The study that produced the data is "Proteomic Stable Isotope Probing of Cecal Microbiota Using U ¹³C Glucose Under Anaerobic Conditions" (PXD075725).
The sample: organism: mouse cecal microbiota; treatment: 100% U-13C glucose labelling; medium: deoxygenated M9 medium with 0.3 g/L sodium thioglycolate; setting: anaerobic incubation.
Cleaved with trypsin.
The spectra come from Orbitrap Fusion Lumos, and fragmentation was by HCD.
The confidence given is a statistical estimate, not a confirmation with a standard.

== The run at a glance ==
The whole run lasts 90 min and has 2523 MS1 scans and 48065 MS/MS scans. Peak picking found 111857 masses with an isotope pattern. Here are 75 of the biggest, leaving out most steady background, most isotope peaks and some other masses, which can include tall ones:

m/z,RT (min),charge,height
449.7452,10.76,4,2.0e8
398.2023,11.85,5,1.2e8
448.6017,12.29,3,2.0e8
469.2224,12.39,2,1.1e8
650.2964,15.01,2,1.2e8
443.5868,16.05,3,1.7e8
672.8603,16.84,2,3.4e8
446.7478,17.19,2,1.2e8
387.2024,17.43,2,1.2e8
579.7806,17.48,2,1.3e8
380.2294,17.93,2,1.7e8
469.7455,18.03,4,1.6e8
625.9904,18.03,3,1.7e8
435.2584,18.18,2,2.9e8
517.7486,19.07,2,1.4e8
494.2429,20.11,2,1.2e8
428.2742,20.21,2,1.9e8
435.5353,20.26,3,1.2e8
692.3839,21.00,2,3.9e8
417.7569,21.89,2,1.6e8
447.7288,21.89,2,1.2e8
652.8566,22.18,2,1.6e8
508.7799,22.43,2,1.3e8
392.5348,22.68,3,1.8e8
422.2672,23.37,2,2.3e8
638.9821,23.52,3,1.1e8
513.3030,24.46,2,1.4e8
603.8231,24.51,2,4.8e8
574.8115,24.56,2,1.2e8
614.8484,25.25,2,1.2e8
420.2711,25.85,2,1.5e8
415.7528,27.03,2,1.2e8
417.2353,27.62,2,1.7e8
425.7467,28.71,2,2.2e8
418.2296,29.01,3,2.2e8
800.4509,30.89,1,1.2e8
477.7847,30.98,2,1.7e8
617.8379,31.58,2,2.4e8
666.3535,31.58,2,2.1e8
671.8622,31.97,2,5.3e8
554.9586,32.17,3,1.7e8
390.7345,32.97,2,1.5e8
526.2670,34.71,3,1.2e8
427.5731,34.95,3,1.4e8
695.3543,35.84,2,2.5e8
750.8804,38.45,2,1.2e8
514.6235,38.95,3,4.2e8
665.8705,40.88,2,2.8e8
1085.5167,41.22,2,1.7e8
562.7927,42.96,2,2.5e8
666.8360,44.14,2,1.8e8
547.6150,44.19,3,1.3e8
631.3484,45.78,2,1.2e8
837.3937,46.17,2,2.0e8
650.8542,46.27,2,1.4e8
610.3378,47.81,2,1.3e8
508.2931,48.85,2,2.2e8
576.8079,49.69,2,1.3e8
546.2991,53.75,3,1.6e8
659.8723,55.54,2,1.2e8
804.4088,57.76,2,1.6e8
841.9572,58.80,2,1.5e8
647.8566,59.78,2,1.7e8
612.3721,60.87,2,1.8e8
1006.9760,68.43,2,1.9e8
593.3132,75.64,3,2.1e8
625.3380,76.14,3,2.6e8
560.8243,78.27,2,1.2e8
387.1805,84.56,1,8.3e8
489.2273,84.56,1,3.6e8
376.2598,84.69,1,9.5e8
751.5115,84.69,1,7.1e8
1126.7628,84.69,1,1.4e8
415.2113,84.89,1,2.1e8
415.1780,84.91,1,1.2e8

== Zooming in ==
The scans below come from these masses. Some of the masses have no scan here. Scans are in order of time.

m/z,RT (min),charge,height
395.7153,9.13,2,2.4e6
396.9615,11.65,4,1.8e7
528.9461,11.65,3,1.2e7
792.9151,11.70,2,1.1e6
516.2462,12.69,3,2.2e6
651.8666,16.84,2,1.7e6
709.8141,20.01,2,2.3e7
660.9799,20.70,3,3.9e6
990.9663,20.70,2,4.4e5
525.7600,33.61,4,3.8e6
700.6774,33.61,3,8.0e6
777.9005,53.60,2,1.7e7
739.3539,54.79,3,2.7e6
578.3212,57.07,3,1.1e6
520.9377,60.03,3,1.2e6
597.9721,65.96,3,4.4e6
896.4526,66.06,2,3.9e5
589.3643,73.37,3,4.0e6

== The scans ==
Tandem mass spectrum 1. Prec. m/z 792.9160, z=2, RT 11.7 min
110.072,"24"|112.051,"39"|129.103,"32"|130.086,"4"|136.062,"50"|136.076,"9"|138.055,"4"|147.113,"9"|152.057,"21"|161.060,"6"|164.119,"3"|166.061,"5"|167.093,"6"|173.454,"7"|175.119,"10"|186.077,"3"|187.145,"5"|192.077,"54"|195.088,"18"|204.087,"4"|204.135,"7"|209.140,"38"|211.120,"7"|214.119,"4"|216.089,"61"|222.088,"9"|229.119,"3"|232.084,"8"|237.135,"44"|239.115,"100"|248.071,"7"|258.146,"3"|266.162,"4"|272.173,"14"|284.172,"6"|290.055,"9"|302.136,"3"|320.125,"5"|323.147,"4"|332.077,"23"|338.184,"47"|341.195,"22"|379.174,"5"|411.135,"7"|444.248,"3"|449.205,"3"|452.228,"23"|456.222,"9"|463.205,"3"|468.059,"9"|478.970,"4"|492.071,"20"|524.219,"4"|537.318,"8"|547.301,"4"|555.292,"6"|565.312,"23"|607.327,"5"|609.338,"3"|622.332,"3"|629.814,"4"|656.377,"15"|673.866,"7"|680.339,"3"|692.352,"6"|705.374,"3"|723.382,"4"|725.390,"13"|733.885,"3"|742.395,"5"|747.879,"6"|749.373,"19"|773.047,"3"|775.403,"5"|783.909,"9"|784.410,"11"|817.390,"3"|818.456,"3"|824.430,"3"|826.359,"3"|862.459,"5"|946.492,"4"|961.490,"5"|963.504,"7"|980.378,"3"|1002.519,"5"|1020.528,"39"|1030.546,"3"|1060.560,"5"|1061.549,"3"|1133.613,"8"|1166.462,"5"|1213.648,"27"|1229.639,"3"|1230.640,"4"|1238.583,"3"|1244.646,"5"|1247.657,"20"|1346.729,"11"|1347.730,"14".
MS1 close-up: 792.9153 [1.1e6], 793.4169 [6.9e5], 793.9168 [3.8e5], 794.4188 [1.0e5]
Identified fragments: 147.113 (y1 +K); 204.135 (y2 +G); 341.195 (y3 +H); 456.222 (y4 +D); 555.292 (y5 +V); 692.352 (y6 +H); 749.373 (y7 +G); 862.459 (y8 +I); 963.504 (y9 +T); 1020.528 (y10 +G); 1133.613 (y11 +I); 1247.657 (y12 +N); 1346.729 (y13 +V); 673.866 (y13^2); 742.395 (y14^2 +H); 239.115 (b2 +TH); 338.184 (b3 +V); 452.228 (b4 +N); 565.312 (b5 +I); 622.332 (b6 +G); 723.382 (b7 +T); 1030.546 (b10 +IGH); 1244.646 (b12 +VD); 129.103 (y1-H2O); 130.086 (y1-NH3); 1002.519 (y10-H2O); 1229.639 (y12-H2O); 1230.640 (y12-NH3); 733.885 (y14-NH3^2); 547.301 (b5-H2O); 705.374 (b7-H2O); 818.456 (b8-H2O); 211.120 (a2); 537.318 (a5); 783.909 (precursor-H2O^2); 784.410 (precursor-NH3^2); 110.072 (immonium H); 1347.730 (y13 isotope)
Top hit: THVNIGTIGHVDHGK (prob. 0.99)

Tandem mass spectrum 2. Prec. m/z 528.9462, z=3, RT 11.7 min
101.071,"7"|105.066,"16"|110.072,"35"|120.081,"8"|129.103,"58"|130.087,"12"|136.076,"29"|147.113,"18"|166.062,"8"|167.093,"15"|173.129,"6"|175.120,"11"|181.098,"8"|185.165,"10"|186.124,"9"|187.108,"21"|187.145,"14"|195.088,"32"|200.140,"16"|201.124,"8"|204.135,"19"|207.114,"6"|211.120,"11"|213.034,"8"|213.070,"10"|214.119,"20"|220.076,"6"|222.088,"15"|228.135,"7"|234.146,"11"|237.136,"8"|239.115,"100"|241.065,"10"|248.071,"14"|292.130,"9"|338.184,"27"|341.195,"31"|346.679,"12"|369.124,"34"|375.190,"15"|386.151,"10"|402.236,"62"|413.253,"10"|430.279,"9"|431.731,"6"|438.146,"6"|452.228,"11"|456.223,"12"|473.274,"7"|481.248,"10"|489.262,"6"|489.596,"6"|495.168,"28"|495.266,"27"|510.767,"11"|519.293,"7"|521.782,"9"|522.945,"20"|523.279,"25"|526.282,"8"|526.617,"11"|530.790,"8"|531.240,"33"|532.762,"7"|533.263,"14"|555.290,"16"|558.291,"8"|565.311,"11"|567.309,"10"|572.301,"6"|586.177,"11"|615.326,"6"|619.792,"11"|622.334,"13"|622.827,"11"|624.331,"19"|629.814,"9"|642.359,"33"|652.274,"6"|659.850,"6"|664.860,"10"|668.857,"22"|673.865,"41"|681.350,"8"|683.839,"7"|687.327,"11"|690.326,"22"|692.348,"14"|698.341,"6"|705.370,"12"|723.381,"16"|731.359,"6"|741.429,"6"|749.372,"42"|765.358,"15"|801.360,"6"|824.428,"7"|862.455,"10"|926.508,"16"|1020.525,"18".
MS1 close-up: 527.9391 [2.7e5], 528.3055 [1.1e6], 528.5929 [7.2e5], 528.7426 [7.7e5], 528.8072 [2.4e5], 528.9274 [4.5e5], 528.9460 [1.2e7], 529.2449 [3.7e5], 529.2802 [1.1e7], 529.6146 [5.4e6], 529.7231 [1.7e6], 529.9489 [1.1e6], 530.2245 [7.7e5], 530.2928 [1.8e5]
The same neutral mass as scan 1, in a different charge state and at about the same time. Recurring here: that scan's y3, y4, y5, y6, y7, y8, y10 and y13^2.
Identified fragments: 147.113 (y1 +K); 204.135 (y2 +G); 341.195 (y3 +H); 456.223 (y4 +D); 555.290 (y5 +V); 692.348 (y6 +H); 346.679 (y6^2); 749.372 (y7 +G); 375.190 (y7^2); 862.455 (y8 +I); 431.731 (y8^2); 1020.525 (y10 +GT); 510.767 (y10^2); 567.309 (y11^2 +I); 624.331 (y12^2 +N); 673.865 (y13^2 +V); 495.266 (y14^3 +H); 239.115 (b2 +TH); 338.184 (b3 +V); 452.228 (b4 +N); 565.311 (b5 +I); 622.334 (b6 +G); 723.381 (b7 +T); 622.827 (b12^2); 129.103 (y1-H2O); 130.087 (y1-NH3); 186.124 (y2-H2O); 187.108 (y2-NH3); 731.359 (y7-H2O); 615.326 (y12-H2O^2); 664.860 (y13-H2O^2); 705.370 (b7-H2O); 211.120 (a2); 522.945 (precursor-H2O^3); 167.093 (int(GH-CO)); 195.088 (int(GH)); 200.140 (int(NI-CO)); 214.119 (int(VN)); 228.135 (int(NI)); 237.136 (int(HV)); 110.072 (immonium H); 523.279 (precursor-H2O^3 isotope)
Top hit: THVNIGTIGHVDHGK (prob. 0.99)

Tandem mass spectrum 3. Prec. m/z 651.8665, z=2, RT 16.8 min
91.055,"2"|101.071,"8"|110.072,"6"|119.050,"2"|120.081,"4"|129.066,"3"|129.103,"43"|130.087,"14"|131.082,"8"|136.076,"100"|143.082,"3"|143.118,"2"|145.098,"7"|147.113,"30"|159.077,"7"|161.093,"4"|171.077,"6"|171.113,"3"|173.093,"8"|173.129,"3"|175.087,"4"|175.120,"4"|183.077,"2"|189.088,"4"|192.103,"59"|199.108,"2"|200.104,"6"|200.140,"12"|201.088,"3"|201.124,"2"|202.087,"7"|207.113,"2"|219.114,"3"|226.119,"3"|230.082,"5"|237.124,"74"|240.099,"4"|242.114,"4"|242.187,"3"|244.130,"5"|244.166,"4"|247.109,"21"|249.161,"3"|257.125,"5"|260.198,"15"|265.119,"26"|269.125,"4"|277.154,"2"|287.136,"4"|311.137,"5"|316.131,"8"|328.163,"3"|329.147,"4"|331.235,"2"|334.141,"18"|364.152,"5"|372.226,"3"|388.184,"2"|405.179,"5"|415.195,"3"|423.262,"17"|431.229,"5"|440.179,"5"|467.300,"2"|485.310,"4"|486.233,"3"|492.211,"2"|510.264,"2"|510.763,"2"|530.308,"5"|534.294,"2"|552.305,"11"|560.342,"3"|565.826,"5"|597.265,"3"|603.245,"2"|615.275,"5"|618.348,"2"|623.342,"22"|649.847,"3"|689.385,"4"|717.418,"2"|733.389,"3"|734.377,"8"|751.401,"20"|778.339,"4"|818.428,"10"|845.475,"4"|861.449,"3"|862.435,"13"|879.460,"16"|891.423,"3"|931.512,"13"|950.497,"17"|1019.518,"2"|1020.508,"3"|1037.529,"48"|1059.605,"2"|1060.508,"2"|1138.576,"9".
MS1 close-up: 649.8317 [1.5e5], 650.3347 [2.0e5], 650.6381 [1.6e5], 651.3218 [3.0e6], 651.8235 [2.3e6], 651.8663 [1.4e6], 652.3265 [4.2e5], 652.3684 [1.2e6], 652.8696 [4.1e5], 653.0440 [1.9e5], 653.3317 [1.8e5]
Identified fragments: 147.113 (y1 +K); 560.342 (y5); 689.385 (y6 +E); 818.428 (y7 +E); 1059.605 (y9 +LK); 530.308 (y9^2); 244.130 (b2 +KD); 485.310 (b4 +LK); 129.103 (y1-H2O); 130.087 (y1-NH3); 226.119 (b2-H2O); 467.300 (b4-H2O); 101.071 (immonium Q)
Top hit: KDLKEEQALTK (prob. 0.30); KDKLEEQALTK (prob. 0.25)
These differ by one swap of neighbours.
Apparently also in the isolation window: YTSAQQAEYLK (2+, m/z 651.32): 260.198 (y2); 265.119 (b2); 423.262 (y3); 552.305 (y4); 623.342 (y5); 751.401 (y6); 879.460 (y7); 950.497 (y8); 1037.529 (y9); 1138.576 (y10)

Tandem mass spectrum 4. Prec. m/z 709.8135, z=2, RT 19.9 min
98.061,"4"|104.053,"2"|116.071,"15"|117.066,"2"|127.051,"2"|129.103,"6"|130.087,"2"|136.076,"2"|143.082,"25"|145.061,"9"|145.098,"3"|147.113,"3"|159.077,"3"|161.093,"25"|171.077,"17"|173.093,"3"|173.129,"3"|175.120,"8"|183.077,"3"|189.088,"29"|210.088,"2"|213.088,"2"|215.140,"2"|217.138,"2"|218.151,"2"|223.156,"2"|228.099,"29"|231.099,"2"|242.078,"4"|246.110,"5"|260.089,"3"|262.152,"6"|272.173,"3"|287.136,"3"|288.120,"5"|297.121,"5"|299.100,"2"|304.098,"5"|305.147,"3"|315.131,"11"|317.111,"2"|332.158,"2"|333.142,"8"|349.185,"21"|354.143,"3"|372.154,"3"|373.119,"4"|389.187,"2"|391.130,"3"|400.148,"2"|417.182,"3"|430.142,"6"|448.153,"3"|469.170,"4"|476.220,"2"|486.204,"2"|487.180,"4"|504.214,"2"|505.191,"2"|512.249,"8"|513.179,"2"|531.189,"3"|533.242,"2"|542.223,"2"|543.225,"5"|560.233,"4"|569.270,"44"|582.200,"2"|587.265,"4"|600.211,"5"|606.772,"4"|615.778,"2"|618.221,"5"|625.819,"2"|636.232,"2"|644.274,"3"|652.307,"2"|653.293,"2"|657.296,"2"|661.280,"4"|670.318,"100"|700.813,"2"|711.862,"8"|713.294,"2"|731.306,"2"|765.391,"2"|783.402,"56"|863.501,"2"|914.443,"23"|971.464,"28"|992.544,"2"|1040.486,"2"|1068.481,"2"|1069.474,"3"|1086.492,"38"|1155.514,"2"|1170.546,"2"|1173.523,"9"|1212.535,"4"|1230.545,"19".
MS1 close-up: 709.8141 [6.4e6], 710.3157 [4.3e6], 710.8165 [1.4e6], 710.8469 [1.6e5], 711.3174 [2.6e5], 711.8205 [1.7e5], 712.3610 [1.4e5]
Identified fragments: none
Top hit: unknown

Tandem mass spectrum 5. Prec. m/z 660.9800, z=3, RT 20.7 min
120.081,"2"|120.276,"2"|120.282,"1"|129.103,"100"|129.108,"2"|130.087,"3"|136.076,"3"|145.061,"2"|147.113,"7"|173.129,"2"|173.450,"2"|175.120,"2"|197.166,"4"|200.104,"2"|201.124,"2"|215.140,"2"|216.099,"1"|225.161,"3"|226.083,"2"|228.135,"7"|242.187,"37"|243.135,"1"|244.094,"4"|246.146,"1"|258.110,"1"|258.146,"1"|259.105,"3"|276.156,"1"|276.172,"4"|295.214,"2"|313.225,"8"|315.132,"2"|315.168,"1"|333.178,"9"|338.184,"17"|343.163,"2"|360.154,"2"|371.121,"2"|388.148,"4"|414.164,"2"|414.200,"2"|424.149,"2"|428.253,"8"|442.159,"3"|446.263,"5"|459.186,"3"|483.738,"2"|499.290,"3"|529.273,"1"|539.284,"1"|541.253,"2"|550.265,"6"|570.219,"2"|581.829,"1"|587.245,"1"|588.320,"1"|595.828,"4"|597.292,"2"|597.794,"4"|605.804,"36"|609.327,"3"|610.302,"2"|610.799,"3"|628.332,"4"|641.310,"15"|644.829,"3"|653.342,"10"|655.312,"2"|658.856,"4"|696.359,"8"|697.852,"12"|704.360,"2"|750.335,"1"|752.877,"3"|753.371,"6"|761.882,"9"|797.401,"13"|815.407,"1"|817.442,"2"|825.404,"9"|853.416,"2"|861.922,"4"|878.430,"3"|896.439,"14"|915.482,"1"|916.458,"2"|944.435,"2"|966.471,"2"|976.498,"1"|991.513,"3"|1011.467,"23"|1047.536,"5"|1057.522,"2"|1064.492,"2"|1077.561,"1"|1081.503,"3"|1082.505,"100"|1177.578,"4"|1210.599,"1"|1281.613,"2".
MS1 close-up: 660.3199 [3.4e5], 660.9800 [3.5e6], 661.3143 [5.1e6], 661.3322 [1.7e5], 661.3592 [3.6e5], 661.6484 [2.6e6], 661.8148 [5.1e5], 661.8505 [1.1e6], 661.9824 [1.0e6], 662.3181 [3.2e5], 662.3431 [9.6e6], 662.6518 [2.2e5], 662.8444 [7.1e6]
Identified fragments: 175.120 (y1 +R); 338.184 (y2 +Y); 550.265 (y4 +PD); 966.471 (y8); 483.738 (y8^2); 1081.503 (y9 +D); 541.253 (y9^2); 597.794 (y10^2 +I); 1281.613 (y11 +S); 641.310 (y11^2); 697.852 (y12^2 +I); 761.882 (y13^2 +Q); 797.401 (y14^2 +A); 861.922 (y15^2 +E); 145.061 (b2 +SG); 259.105 (b3 +N); 388.148 (b4 +E); 459.186 (b5 +A); 587.245 (b6 +Q); 752.877 (y13-H2O^2); 753.371 (y13-NH3^2); 853.416 (y15-NH3^2); 371.121 (b4-NH3); 442.159 (b5-NH3); 570.219 (b6-NH3); 360.154 (a4); 655.312 (precursor-NH3^3); 315.132 (int(NEA)); 136.076 (immonium Y)
Top hit: SGNEAQISIDSNSKPDYR (prob. 0.99)

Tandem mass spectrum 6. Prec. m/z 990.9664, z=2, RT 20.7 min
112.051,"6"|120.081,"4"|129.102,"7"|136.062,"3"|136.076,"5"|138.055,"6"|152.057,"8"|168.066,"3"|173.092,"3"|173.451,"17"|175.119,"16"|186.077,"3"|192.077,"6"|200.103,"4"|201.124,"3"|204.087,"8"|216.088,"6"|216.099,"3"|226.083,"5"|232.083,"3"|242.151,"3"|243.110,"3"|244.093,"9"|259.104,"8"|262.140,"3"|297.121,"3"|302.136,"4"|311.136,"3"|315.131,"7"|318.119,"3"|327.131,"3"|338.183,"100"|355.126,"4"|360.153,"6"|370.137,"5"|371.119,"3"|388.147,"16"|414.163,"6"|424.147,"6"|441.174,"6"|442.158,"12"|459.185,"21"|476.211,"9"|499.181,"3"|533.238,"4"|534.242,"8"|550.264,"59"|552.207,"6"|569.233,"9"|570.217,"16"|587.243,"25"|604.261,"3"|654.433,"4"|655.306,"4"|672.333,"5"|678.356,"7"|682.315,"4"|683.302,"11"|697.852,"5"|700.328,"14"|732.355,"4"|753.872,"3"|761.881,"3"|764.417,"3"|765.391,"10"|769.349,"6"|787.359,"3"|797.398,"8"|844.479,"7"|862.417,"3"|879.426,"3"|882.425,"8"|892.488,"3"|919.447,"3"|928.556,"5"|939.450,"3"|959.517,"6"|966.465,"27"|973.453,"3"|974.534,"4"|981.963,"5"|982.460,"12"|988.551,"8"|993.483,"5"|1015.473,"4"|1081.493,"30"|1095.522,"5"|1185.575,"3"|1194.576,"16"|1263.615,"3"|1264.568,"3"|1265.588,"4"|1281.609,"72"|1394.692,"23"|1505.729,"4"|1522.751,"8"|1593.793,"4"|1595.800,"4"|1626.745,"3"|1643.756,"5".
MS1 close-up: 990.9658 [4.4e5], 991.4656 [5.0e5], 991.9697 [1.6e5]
The same neutral mass as scan 5, at another charge and at about the same time. Shared peaks include scan 5's y2, y4, y8, y9, y11, y12^2, y13^2 and y14^2.
Identified fragments: 175.119 (y1 +R); 338.183 (y2 +Y); 550.264 (y4 +PD); 678.356 (y5 +K); 765.391 (y6 +S); 879.426 (y7 +N); 966.465 (y8 +S); 1081.493 (y9 +D); 1194.576 (y10 +I); 1281.609 (y11 +S); 1394.692 (y12 +I); 697.852 (y12^2); 1522.751 (y13 +Q); 761.881 (y13^2); 1593.793 (y14 +A); 797.398 (y14^2); 259.104 (b3 +SGN); 388.147 (b4 +E); 459.185 (b5 +A); 587.243 (b6 +Q); 700.328 (b7 +I); 787.359 (b8 +S); 1015.473 (b10 +ID); 1643.756 (b16); 533.238 (y4-NH3); 1505.729 (y13-NH3); 370.137 (b4-H2O); 371.119 (b4-NH3); 441.174 (b5-H2O); 442.158 (b5-NH3); 569.233 (b6-H2O); 570.217 (b6-NH3); 682.315 (b7-H2O); 683.302 (b7-NH3); 769.349 (b8-H2O); 882.425 (b9-H2O); 360.153 (a4); 672.333 (a7); 981.963 (precursor-H2O^2); 982.460 (precursor-NH3^2); 200.103 (int(AQ)); 201.124 (int(IS)); 216.099 (int(NE-CO)); 226.083 (int(NE-H2O)); 242.151 (int(QI)); 244.093 (int(NE)); 297.121 (int(NEA-H2O)); 315.131 (int(NEA)); 136.076 (immonium Y)
Top hit: SGNEAQISIDSNSKPDYR (prob. 0.99)

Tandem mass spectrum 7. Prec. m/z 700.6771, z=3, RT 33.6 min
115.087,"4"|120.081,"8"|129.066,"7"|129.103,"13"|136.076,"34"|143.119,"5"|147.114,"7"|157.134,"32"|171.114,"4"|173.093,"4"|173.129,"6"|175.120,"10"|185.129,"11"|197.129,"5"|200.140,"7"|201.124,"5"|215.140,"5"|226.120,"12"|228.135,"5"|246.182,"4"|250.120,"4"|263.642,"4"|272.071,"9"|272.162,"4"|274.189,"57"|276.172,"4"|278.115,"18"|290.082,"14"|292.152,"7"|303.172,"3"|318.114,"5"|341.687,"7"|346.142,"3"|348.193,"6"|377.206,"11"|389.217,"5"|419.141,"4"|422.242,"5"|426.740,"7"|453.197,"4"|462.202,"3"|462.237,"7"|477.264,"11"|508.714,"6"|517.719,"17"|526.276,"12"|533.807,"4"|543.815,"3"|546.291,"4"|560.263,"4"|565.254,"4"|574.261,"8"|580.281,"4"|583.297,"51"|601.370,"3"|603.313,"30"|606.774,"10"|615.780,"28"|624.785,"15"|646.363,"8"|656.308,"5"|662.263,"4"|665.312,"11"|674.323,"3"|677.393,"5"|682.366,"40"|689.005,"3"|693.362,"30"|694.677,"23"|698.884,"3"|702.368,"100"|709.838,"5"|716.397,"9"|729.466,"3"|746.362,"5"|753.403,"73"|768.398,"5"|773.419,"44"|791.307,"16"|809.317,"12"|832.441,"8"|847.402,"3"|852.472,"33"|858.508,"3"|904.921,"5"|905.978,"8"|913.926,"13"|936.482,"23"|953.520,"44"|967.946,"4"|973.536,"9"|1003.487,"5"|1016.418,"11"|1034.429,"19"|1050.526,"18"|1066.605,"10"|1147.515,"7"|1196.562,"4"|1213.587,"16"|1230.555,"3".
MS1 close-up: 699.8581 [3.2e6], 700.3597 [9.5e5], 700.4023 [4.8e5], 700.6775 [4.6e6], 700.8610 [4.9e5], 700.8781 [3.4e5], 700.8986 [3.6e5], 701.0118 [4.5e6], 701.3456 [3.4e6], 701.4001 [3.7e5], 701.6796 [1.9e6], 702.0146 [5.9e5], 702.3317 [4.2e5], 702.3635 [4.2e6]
Identified fragments: 175.120 (y1 +R); 274.189 (y2 +V); 389.217 (y3 +D); 526.276 (y4 +H); 263.642 (y4^2); 583.297 (y5 +G); 292.152 (y5^2); 682.366 (y6 +V); 341.687 (y6^2); 753.403 (y7 +A); 377.206 (y7^2); 852.472 (y8 +V); 426.740 (y8^2); 953.520 (y9 +T); 477.264 (y9^2); 1066.605 (y10 +I); 533.807 (y10^2); 646.363 (y12^2 +PQ); 768.398 (y14^2 +DE); 832.441 (y15^2 +K); 905.978 (y16^2 +F); 290.082 (b2 +EC[Carbamidomethyl]); 809.317 (b6); 1034.429 (b8 +PQ); 517.719 (b8^2); 1147.515 (b9 +I); 574.261 (b9^2); 624.785 (b10^2 +T); 674.323 (b11^2 +V); 709.838 (b12^2 +A); 913.926 (b16^2); 702.368 (y13-NH3^2); 272.071 (b2-H2O); 419.141 (b3-H2O); 662.263 (b5-H2O); 791.307 (b6-H2O); 1016.418 (b8-H2O); 508.714 (b8-H2O^2); 1230.555 (b10-H2O); 615.780 (b10-H2O^2); 665.312 (b11-H2O^2); 847.402 (b15-H2O^2); 904.921 (b16-H2O^2); 694.677 (precursor-H2O^3); 143.119 (int(VA-CO)); 171.114 (int(VA)); 173.129 (int(TV-CO)); 197.129 (int(IT-H2O)); 201.124 (int(TV)); 215.140 (int(IT)); 226.120 (int(PQ)); 228.135 (int(AVG)); 272.162 (int(TVA)); 276.172 (int(FK)); 120.081 (immonium F)
Top hit: EC[Carbamidomethyl]FKDEPQITVAVGHDVR (prob. 0.99)
Apparently also in the isolation window: AIYNYGIGGNEVK (2+, m/z 699.36): 147.114 (y1); 185.129 (b2); 246.182 (y2); 348.193 (b3); 462.237 (b4); 546.291 (y5); 603.313 (y6); 716.397 (y7); 773.419 (y8); 936.482 (y9); 1050.526 (y10); 1213.587 (y11)

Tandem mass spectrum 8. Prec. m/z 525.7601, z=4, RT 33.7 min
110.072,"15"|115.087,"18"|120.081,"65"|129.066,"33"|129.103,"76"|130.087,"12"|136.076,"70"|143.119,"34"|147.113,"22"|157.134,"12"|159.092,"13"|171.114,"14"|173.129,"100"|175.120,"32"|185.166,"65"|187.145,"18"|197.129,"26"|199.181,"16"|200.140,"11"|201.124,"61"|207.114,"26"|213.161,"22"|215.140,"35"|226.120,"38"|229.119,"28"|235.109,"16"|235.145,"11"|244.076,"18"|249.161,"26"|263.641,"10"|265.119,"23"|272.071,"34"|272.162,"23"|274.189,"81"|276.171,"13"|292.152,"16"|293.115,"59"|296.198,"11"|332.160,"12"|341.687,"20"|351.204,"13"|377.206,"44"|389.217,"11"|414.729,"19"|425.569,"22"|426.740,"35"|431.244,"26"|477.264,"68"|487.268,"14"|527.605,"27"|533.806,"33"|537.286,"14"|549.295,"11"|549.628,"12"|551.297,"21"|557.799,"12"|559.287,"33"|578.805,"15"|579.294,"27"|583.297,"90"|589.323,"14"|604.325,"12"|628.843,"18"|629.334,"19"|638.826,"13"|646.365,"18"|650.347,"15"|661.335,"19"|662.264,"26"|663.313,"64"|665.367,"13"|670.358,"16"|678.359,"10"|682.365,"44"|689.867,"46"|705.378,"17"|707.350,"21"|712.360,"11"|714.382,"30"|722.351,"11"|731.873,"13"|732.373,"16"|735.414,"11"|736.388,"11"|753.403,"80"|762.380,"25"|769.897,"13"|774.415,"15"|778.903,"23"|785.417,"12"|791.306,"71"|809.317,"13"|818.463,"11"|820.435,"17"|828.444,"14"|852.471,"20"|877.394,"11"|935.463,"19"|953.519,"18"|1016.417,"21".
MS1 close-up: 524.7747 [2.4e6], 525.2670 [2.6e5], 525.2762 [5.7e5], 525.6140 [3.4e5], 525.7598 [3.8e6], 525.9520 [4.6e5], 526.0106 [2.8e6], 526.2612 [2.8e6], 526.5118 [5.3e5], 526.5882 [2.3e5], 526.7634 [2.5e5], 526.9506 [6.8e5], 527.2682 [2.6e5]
The same neutral mass as scan 7, in a different charge state and at about the same time. Recurring here: that scan's y7, y7^2, y8, y8^2, y9, y9^2, y10^2 and y12^2.
Identified fragments: 175.120 (y1 +R); 274.189 (y2 +V); 389.217 (y3 +D); 263.641 (y4^2 +H); 583.297 (y5 +G); 292.152 (y5^2); 682.365 (y6 +V); 341.687 (y6^2); 753.403 (y7 +A); 377.206 (y7^2); 852.471 (y8 +V); 426.740 (y8^2); 953.519 (y9 +T); 477.264 (y9^2); 533.806 (y10^2 +I); 646.365 (y12^2 +PQ); 431.244 (y12^3); 604.325 (y16^3); 809.317 (b6); 589.323 (y11-NH3^2); 272.071 (b2-H2O); 662.264 (b5-H2O); 791.306 (b6-H2O); 1016.417 (b8-H2O); 272.162 (int(TVA)); 110.072 (immonium H); 120.081 (immonium F)
Top hit: EC[Carbamidomethyl]FKDEPQITVAVGHDVR (prob. 0.99)
Apparently also in the isolation window: IDIQEFQR (2+, m/z 524.77): 229.119 (b2); 579.294 (y4); 707.350 (y5); 820.435 (y6); 935.463 (y7)

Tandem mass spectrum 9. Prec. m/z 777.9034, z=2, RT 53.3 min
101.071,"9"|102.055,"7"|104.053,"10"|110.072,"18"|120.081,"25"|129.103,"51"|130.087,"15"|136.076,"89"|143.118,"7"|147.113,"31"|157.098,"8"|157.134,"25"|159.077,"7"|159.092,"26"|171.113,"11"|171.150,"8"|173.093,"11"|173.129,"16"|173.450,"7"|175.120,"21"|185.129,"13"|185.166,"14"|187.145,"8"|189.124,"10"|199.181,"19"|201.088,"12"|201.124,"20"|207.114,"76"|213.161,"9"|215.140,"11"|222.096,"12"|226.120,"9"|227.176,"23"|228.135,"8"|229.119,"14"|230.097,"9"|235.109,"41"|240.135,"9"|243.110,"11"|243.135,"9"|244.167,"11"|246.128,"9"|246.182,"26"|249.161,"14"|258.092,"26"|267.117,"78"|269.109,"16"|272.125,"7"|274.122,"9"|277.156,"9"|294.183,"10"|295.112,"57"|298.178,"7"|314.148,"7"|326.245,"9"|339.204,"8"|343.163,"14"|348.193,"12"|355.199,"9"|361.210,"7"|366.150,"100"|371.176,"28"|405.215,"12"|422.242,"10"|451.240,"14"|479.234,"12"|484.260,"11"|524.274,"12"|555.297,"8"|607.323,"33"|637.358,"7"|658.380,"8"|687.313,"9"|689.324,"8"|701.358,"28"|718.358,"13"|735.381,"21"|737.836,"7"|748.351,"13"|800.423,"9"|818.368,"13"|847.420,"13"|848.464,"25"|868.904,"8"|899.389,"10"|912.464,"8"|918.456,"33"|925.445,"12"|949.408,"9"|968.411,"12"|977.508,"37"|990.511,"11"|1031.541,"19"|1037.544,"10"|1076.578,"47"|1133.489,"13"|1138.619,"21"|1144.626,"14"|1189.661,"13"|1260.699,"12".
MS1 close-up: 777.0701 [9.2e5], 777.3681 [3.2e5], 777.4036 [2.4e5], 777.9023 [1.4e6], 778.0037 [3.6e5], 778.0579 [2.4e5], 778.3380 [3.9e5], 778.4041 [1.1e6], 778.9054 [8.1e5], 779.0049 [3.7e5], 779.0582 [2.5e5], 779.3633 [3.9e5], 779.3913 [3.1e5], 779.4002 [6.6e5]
Identified fragments: 147.113 (y1 +K); 294.183 (y2 +F); 422.242 (y3 +Q); 607.323 (y5 +GQ); 735.381 (y6 +Q); 848.464 (y7 +I); 977.508 (y8 +E); 1076.578 (y9 +V); 1189.661 (y10 +I); 1260.699 (y11 +A); 295.112 (b2 +MY); 366.150 (b3 +A); 479.234 (b4 +I); 129.103 (y1-H2O); 130.087 (y1-NH3); 277.156 (y2-NH3); 405.215 (y3-NH3); 718.358 (y6-NH3); 267.117 (a2); 451.240 (a4); 314.148 (int(QGQ)); 101.071 (immonium Q); 102.055 (immonium E); 104.053 (immonium M); 120.081 (immonium F); 136.076 (immonium Y)
Top hit: MYAIVEIQGQQFK (prob. 0.99)
Apparently also in the isolation window: AYIGVDAENQKPQIYIYDVK (3+, m/z 776.40): 235.109 (b2); 246.182 (y2); 348.193 (b3); 361.210 (y3); 524.274 (y4); 637.358 (y5); 800.423 (y6); 1138.619 (y9)

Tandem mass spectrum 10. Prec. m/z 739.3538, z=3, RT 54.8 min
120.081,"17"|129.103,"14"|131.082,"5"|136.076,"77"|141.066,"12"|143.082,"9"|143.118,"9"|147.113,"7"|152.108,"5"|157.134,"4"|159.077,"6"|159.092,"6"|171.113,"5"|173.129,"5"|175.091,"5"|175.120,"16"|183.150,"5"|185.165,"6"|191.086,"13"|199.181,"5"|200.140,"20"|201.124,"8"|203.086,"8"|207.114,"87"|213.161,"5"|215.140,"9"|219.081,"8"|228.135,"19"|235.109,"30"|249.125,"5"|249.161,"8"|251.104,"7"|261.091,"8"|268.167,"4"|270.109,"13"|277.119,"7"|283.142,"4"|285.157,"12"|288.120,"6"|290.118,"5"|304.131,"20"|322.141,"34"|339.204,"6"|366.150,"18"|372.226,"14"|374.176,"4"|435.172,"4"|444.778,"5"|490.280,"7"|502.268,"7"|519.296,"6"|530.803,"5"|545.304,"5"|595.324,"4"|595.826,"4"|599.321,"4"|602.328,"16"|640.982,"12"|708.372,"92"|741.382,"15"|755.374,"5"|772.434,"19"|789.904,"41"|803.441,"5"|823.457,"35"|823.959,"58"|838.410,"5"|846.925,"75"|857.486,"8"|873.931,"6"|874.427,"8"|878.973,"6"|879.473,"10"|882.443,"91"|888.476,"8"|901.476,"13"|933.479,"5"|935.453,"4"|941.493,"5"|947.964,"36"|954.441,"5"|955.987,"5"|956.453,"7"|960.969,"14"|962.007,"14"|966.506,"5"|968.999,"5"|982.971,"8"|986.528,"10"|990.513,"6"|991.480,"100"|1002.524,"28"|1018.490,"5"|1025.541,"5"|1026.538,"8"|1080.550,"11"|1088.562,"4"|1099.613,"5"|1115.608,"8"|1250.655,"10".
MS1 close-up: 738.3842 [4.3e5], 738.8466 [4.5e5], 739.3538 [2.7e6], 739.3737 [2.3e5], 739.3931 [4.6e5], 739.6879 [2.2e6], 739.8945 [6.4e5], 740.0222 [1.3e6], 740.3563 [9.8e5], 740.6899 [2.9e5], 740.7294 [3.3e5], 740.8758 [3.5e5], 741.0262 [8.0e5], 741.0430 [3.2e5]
Identified fragments: 175.120 (y1 +R); 444.778 (y7^2); 530.803 (y9^2 +GD); 595.324 (y10^2 +E); 708.372 (y12^2 +PE); 789.904 (y13^2 +Y); 846.925 (y14^2 +N); 882.443 (y15^2 +A); 947.964 (y16^2 +M); 991.480 (y17^2 +S); 235.109 (b2 +AY); 322.141 (b3 +S); 838.410 (y14-NH3^2); 873.931 (y15-NH3^2); 982.971 (y17-NH3^2); 304.131 (b3-H2O); 435.172 (b4-H2O); 207.114 (a2); 173.129 (int(TV-CO)); 175.091 (int(MA-CO)); 191.086 (int(SM-CO)); 201.124 (int(TV)); 203.086 (int(MA)); 215.140 (int(LT)); 219.081 (int(SM)); 251.104 (int(YS)); 290.118 (int(SMA)); 136.076 (immonium Y); 595.826 (y10^2 isotope); 874.427 (y15-NH3^2 isotope)
Top hit: AYSMANYPEEGDRIMLTVR (prob. 0.99)

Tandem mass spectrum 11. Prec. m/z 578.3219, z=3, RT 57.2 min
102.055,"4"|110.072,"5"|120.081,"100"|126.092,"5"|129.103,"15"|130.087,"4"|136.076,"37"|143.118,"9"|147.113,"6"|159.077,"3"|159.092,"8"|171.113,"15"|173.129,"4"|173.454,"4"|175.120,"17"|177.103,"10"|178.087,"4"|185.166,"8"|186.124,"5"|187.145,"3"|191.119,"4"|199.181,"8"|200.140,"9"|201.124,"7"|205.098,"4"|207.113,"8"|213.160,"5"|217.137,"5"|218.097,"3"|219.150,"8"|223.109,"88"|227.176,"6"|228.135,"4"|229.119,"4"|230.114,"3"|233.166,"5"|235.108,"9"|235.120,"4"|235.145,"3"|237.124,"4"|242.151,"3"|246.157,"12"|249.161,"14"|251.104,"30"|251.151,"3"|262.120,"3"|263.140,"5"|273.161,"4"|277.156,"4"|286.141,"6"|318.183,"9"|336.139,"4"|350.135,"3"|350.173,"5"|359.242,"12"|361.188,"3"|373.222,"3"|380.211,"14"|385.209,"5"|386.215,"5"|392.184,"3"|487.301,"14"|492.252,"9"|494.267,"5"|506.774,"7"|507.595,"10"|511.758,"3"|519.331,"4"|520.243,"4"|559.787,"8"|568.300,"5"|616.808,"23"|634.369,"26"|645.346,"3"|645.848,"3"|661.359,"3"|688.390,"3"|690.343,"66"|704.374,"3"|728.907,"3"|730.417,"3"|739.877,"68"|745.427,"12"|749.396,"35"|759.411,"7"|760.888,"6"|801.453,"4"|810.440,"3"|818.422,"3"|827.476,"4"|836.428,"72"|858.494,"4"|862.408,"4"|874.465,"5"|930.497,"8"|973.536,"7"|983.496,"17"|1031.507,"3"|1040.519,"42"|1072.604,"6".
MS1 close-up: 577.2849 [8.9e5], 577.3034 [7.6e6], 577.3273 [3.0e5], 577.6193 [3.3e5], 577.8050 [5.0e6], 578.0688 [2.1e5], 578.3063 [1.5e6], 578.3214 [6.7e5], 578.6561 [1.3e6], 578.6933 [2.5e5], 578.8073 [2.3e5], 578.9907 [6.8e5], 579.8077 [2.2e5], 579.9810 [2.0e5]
Identified fragments: 147.113 (y1 +K); 519.331 (y4 +PFK); 745.427 (y6 +PE); 373.222 (y6^2); 874.465 (y7 +E); 973.536 (y8 +V); 1072.604 (y9 +V); 728.907 (y13^2); 810.440 (y14^2 +Y); 277.156 (b2 +LY); 392.184 (b3 +D); 661.359 (b6 +LGV); 129.103 (y1-H2O); 130.087 (y1-NH3); 249.161 (a2); 102.055 (immonium E); 120.081 (immonium F); 136.076 (immonium Y)
Top hit: LYDLGVVVEPEPFKK (prob. 0.95)

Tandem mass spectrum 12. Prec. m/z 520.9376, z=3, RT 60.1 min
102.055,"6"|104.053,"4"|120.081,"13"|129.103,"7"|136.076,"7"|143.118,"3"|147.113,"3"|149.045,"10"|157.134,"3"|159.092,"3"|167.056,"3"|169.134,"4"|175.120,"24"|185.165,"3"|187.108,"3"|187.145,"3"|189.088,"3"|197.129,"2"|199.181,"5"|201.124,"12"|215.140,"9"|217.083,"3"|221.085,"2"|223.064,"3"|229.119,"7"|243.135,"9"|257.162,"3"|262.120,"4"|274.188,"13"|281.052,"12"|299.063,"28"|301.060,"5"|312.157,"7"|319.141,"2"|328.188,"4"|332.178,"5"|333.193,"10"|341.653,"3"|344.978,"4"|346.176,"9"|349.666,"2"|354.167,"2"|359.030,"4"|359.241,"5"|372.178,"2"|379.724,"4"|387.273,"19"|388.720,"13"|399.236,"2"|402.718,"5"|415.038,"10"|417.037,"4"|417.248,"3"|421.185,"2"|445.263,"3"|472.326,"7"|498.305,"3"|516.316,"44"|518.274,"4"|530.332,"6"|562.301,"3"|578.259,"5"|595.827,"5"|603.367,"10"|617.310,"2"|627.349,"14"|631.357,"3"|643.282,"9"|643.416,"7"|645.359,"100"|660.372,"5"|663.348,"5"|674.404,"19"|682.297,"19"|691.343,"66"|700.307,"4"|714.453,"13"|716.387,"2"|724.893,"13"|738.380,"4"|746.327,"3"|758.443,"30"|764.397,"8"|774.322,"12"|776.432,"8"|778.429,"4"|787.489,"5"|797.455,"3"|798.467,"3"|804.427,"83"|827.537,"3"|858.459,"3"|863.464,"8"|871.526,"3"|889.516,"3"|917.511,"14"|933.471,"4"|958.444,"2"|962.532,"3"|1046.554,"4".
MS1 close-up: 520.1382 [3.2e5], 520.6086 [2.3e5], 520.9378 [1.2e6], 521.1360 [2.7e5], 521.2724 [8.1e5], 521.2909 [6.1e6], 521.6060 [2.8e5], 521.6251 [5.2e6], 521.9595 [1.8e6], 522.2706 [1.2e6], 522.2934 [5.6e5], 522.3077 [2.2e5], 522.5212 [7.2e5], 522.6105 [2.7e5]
Identified fragments: 175.120 (y1 +R); 359.241 (y3 +AI); 472.326 (y4 +L); 603.367 (y5 +M); 674.404 (y6 +A); 787.489 (y7 +L); 643.282 (b6); 774.322 (b7 +M); 958.444 (b9 +LA); 746.327 (a7); 102.055 (immonium E); 104.053 (immonium M)
Top hit: GRGEENMLAMLAIR (prob. 0.90)
Apparently also in the isolation window: IERYEIIEELVR (3+, m/z 521.29): 243.135 (b2); 274.188 (y2); 387.273 (y3); 399.236 (b3); 516.316 (y4); 562.301 (b4); 645.359 (y5); 691.343 (b5); 758.443 (y6); 804.427 (b6); 871.526 (y7); 917.511 (b7); 1046.554 (b8)

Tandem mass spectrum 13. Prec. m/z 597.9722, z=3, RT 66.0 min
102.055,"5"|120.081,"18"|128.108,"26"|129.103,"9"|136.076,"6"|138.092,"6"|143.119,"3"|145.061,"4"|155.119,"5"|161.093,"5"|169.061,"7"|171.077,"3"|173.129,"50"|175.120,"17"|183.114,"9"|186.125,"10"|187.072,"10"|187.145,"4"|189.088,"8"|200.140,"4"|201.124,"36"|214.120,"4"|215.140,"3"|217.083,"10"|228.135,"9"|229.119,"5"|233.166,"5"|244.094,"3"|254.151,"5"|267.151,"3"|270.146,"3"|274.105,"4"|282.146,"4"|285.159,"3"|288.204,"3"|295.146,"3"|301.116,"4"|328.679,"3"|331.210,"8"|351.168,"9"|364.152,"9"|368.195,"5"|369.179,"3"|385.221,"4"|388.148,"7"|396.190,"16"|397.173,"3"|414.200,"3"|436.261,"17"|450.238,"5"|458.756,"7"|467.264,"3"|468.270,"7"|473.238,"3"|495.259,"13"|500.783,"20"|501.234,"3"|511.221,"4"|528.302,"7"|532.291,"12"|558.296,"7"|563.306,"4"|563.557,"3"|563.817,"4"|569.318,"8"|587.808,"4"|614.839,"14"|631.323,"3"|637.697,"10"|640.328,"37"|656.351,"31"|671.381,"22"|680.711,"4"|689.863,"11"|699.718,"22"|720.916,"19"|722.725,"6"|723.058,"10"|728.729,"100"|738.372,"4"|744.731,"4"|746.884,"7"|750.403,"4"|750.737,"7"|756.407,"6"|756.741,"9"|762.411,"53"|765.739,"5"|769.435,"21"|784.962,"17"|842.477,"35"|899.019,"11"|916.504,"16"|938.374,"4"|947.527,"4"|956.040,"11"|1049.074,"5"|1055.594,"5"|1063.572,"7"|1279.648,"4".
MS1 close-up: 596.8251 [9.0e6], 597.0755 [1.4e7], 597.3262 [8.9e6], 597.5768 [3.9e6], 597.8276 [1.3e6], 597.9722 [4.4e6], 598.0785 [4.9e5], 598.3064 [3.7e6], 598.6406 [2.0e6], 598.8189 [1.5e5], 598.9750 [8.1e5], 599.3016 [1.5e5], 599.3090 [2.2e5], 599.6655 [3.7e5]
Identified fragments: 175.120 (y1 +R); 331.210 (y3 +GV); 468.270 (y4 +H); 569.318 (y5 +T); 285.159 (y5^2); 656.351 (y6 +S); 328.679 (y6^2); 769.435 (y7 +L); 385.221 (y7^2); 916.504 (y8 +F); 458.756 (y8^2); 1063.572 (y9 +F); 532.291 (y9^2); 1279.648 (y11 +SE); 640.328 (y11^2); 689.863 (y12^2 +V); 746.884 (y13^2 +N); 187.072 (b2 +EG); 414.200 (b4 +LN); 450.238 (y8-NH3^2); 587.808 (y10-H2O^2); 631.323 (y11-H2O^2); 738.372 (y13-NH3^2); 169.061 (b2-H2O); 282.146 (b3-H2O); 396.190 (b4-H2O); 397.173 (b4-NH3); 495.259 (b5-H2O); 102.055 (a1); 364.152 (int(SEF)); 511.221 (int(SEFF)); 120.081 (immonium F)
Top hit: EGLNVSEFFLSTHGVR (prob. 0.99)

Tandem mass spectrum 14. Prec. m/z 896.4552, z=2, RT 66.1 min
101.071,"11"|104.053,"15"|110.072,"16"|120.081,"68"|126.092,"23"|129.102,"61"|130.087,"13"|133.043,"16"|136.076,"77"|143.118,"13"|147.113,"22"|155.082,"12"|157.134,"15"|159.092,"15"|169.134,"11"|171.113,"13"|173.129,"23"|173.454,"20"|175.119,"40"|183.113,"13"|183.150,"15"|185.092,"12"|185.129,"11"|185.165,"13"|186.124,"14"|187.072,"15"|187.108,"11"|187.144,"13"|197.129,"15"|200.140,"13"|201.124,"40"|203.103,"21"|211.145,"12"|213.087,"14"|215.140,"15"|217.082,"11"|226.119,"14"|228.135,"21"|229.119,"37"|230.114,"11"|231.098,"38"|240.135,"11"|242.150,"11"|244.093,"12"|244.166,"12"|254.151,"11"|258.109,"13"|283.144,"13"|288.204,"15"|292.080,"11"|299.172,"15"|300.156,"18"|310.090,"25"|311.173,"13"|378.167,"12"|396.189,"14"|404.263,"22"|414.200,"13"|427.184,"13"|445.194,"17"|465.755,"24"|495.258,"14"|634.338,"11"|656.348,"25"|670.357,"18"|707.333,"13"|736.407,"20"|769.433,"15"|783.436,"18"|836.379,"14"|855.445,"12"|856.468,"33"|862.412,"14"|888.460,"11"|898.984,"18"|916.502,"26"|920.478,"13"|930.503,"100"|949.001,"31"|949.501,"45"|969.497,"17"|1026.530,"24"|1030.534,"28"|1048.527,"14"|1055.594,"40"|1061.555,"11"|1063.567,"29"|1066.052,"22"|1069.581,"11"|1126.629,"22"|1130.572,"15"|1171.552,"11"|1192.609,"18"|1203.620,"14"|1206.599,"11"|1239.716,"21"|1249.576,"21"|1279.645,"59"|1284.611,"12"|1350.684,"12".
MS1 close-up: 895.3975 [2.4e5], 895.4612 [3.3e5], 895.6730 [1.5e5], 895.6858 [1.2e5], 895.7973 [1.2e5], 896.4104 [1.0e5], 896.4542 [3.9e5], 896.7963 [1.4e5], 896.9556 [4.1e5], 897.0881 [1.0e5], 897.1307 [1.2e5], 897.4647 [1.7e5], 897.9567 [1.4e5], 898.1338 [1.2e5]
Same neutral mass as scan 13, at another charge and at about the same time. The peaks in common include scan 13's b2, b4, y1, y6, y7, y8, y9 and y11.
Identified fragments: 175.119 (y1 +R); 656.348 (y6); 769.433 (y7 +L); 916.502 (y8 +F); 1063.567 (y9 +F); 1192.609 (y10 +E); 1279.645 (y11 +S); 187.072 (b2 +EG); 300.156 (b3 +L); 414.200 (b4 +N); 396.189 (b4-H2O); 495.258 (b5-H2O); 110.072 (immonium H); 120.081 (immonium F)
Top hit: EGLNVSEFFLSTHGVR (prob. 0.99)

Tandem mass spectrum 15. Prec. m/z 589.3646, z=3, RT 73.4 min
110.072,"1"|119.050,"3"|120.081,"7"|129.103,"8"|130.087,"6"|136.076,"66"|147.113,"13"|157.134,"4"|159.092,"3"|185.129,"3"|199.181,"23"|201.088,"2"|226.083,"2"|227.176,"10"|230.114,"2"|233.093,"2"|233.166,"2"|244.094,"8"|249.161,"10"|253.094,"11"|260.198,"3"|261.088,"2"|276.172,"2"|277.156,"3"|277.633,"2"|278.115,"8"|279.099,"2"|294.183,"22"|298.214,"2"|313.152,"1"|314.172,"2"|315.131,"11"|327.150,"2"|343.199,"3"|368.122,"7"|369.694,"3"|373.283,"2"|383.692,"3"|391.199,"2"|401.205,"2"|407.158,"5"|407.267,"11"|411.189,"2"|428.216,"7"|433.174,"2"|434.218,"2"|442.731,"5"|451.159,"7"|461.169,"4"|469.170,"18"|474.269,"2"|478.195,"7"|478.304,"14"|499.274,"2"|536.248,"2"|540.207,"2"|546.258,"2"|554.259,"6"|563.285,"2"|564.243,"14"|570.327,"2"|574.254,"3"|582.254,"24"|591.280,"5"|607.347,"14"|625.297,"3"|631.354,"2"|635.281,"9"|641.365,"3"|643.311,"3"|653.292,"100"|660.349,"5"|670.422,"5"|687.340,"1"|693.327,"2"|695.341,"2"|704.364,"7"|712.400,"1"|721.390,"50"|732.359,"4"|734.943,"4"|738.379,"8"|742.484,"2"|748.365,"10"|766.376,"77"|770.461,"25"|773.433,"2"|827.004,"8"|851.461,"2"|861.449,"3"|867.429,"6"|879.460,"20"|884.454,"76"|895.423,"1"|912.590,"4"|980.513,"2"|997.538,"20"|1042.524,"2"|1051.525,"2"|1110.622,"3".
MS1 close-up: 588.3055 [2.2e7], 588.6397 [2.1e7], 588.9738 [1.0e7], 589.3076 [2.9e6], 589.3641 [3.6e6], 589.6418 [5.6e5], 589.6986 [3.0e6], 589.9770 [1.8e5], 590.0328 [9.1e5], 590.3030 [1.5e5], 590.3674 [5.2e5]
Identified fragments: 147.113 (y1 +K); 260.198 (y2 +I); 373.283 (y3 +L); 742.484 (y7); 912.590 (y9 +GI); 670.422 (y13^2); 734.943 (y14^2 +E); 770.461 (y15^2 +A); 827.004 (y16^2 +L); 227.176 (b2 +IL); 298.214 (b3 +A); 129.103 (y1-H2O); 130.087 (y1-NH3); 199.181 (a2)
Top hit: ILAEGIEKGIANAILIK (prob. 0.90)

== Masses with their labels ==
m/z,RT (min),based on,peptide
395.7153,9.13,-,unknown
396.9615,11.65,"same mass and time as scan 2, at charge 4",THVNIGTIGHVDHGK
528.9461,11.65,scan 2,THVNIGTIGHVDHGK
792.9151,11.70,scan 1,THVNIGTIGHVDHGK
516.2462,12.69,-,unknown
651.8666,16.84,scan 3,KDLKEEQALTK (only a guess)
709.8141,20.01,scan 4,unknown
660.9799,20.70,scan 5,SGNEAQISIDSNSKPDYR
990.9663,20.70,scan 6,SGNEAQISIDSNSKPDYR
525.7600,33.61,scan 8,EC[Carbamidomethyl]FKDEPQITVAVGHDVR
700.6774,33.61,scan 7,EC[Carbamidomethyl]FKDEPQITVAVGHDVR
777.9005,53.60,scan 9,MYAIVEIQGQQFK
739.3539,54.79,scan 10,AYSMANYPEEGDRIMLTVR
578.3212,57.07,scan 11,LYDLGVVVEPEPFKK
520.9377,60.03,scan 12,GRGEENMLAMLAIR
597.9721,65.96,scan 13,EGLNVSEFFLSTHGVR
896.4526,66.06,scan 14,EGLNVSEFFLSTHGVR
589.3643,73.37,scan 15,ILAEGIEKGIANAILIK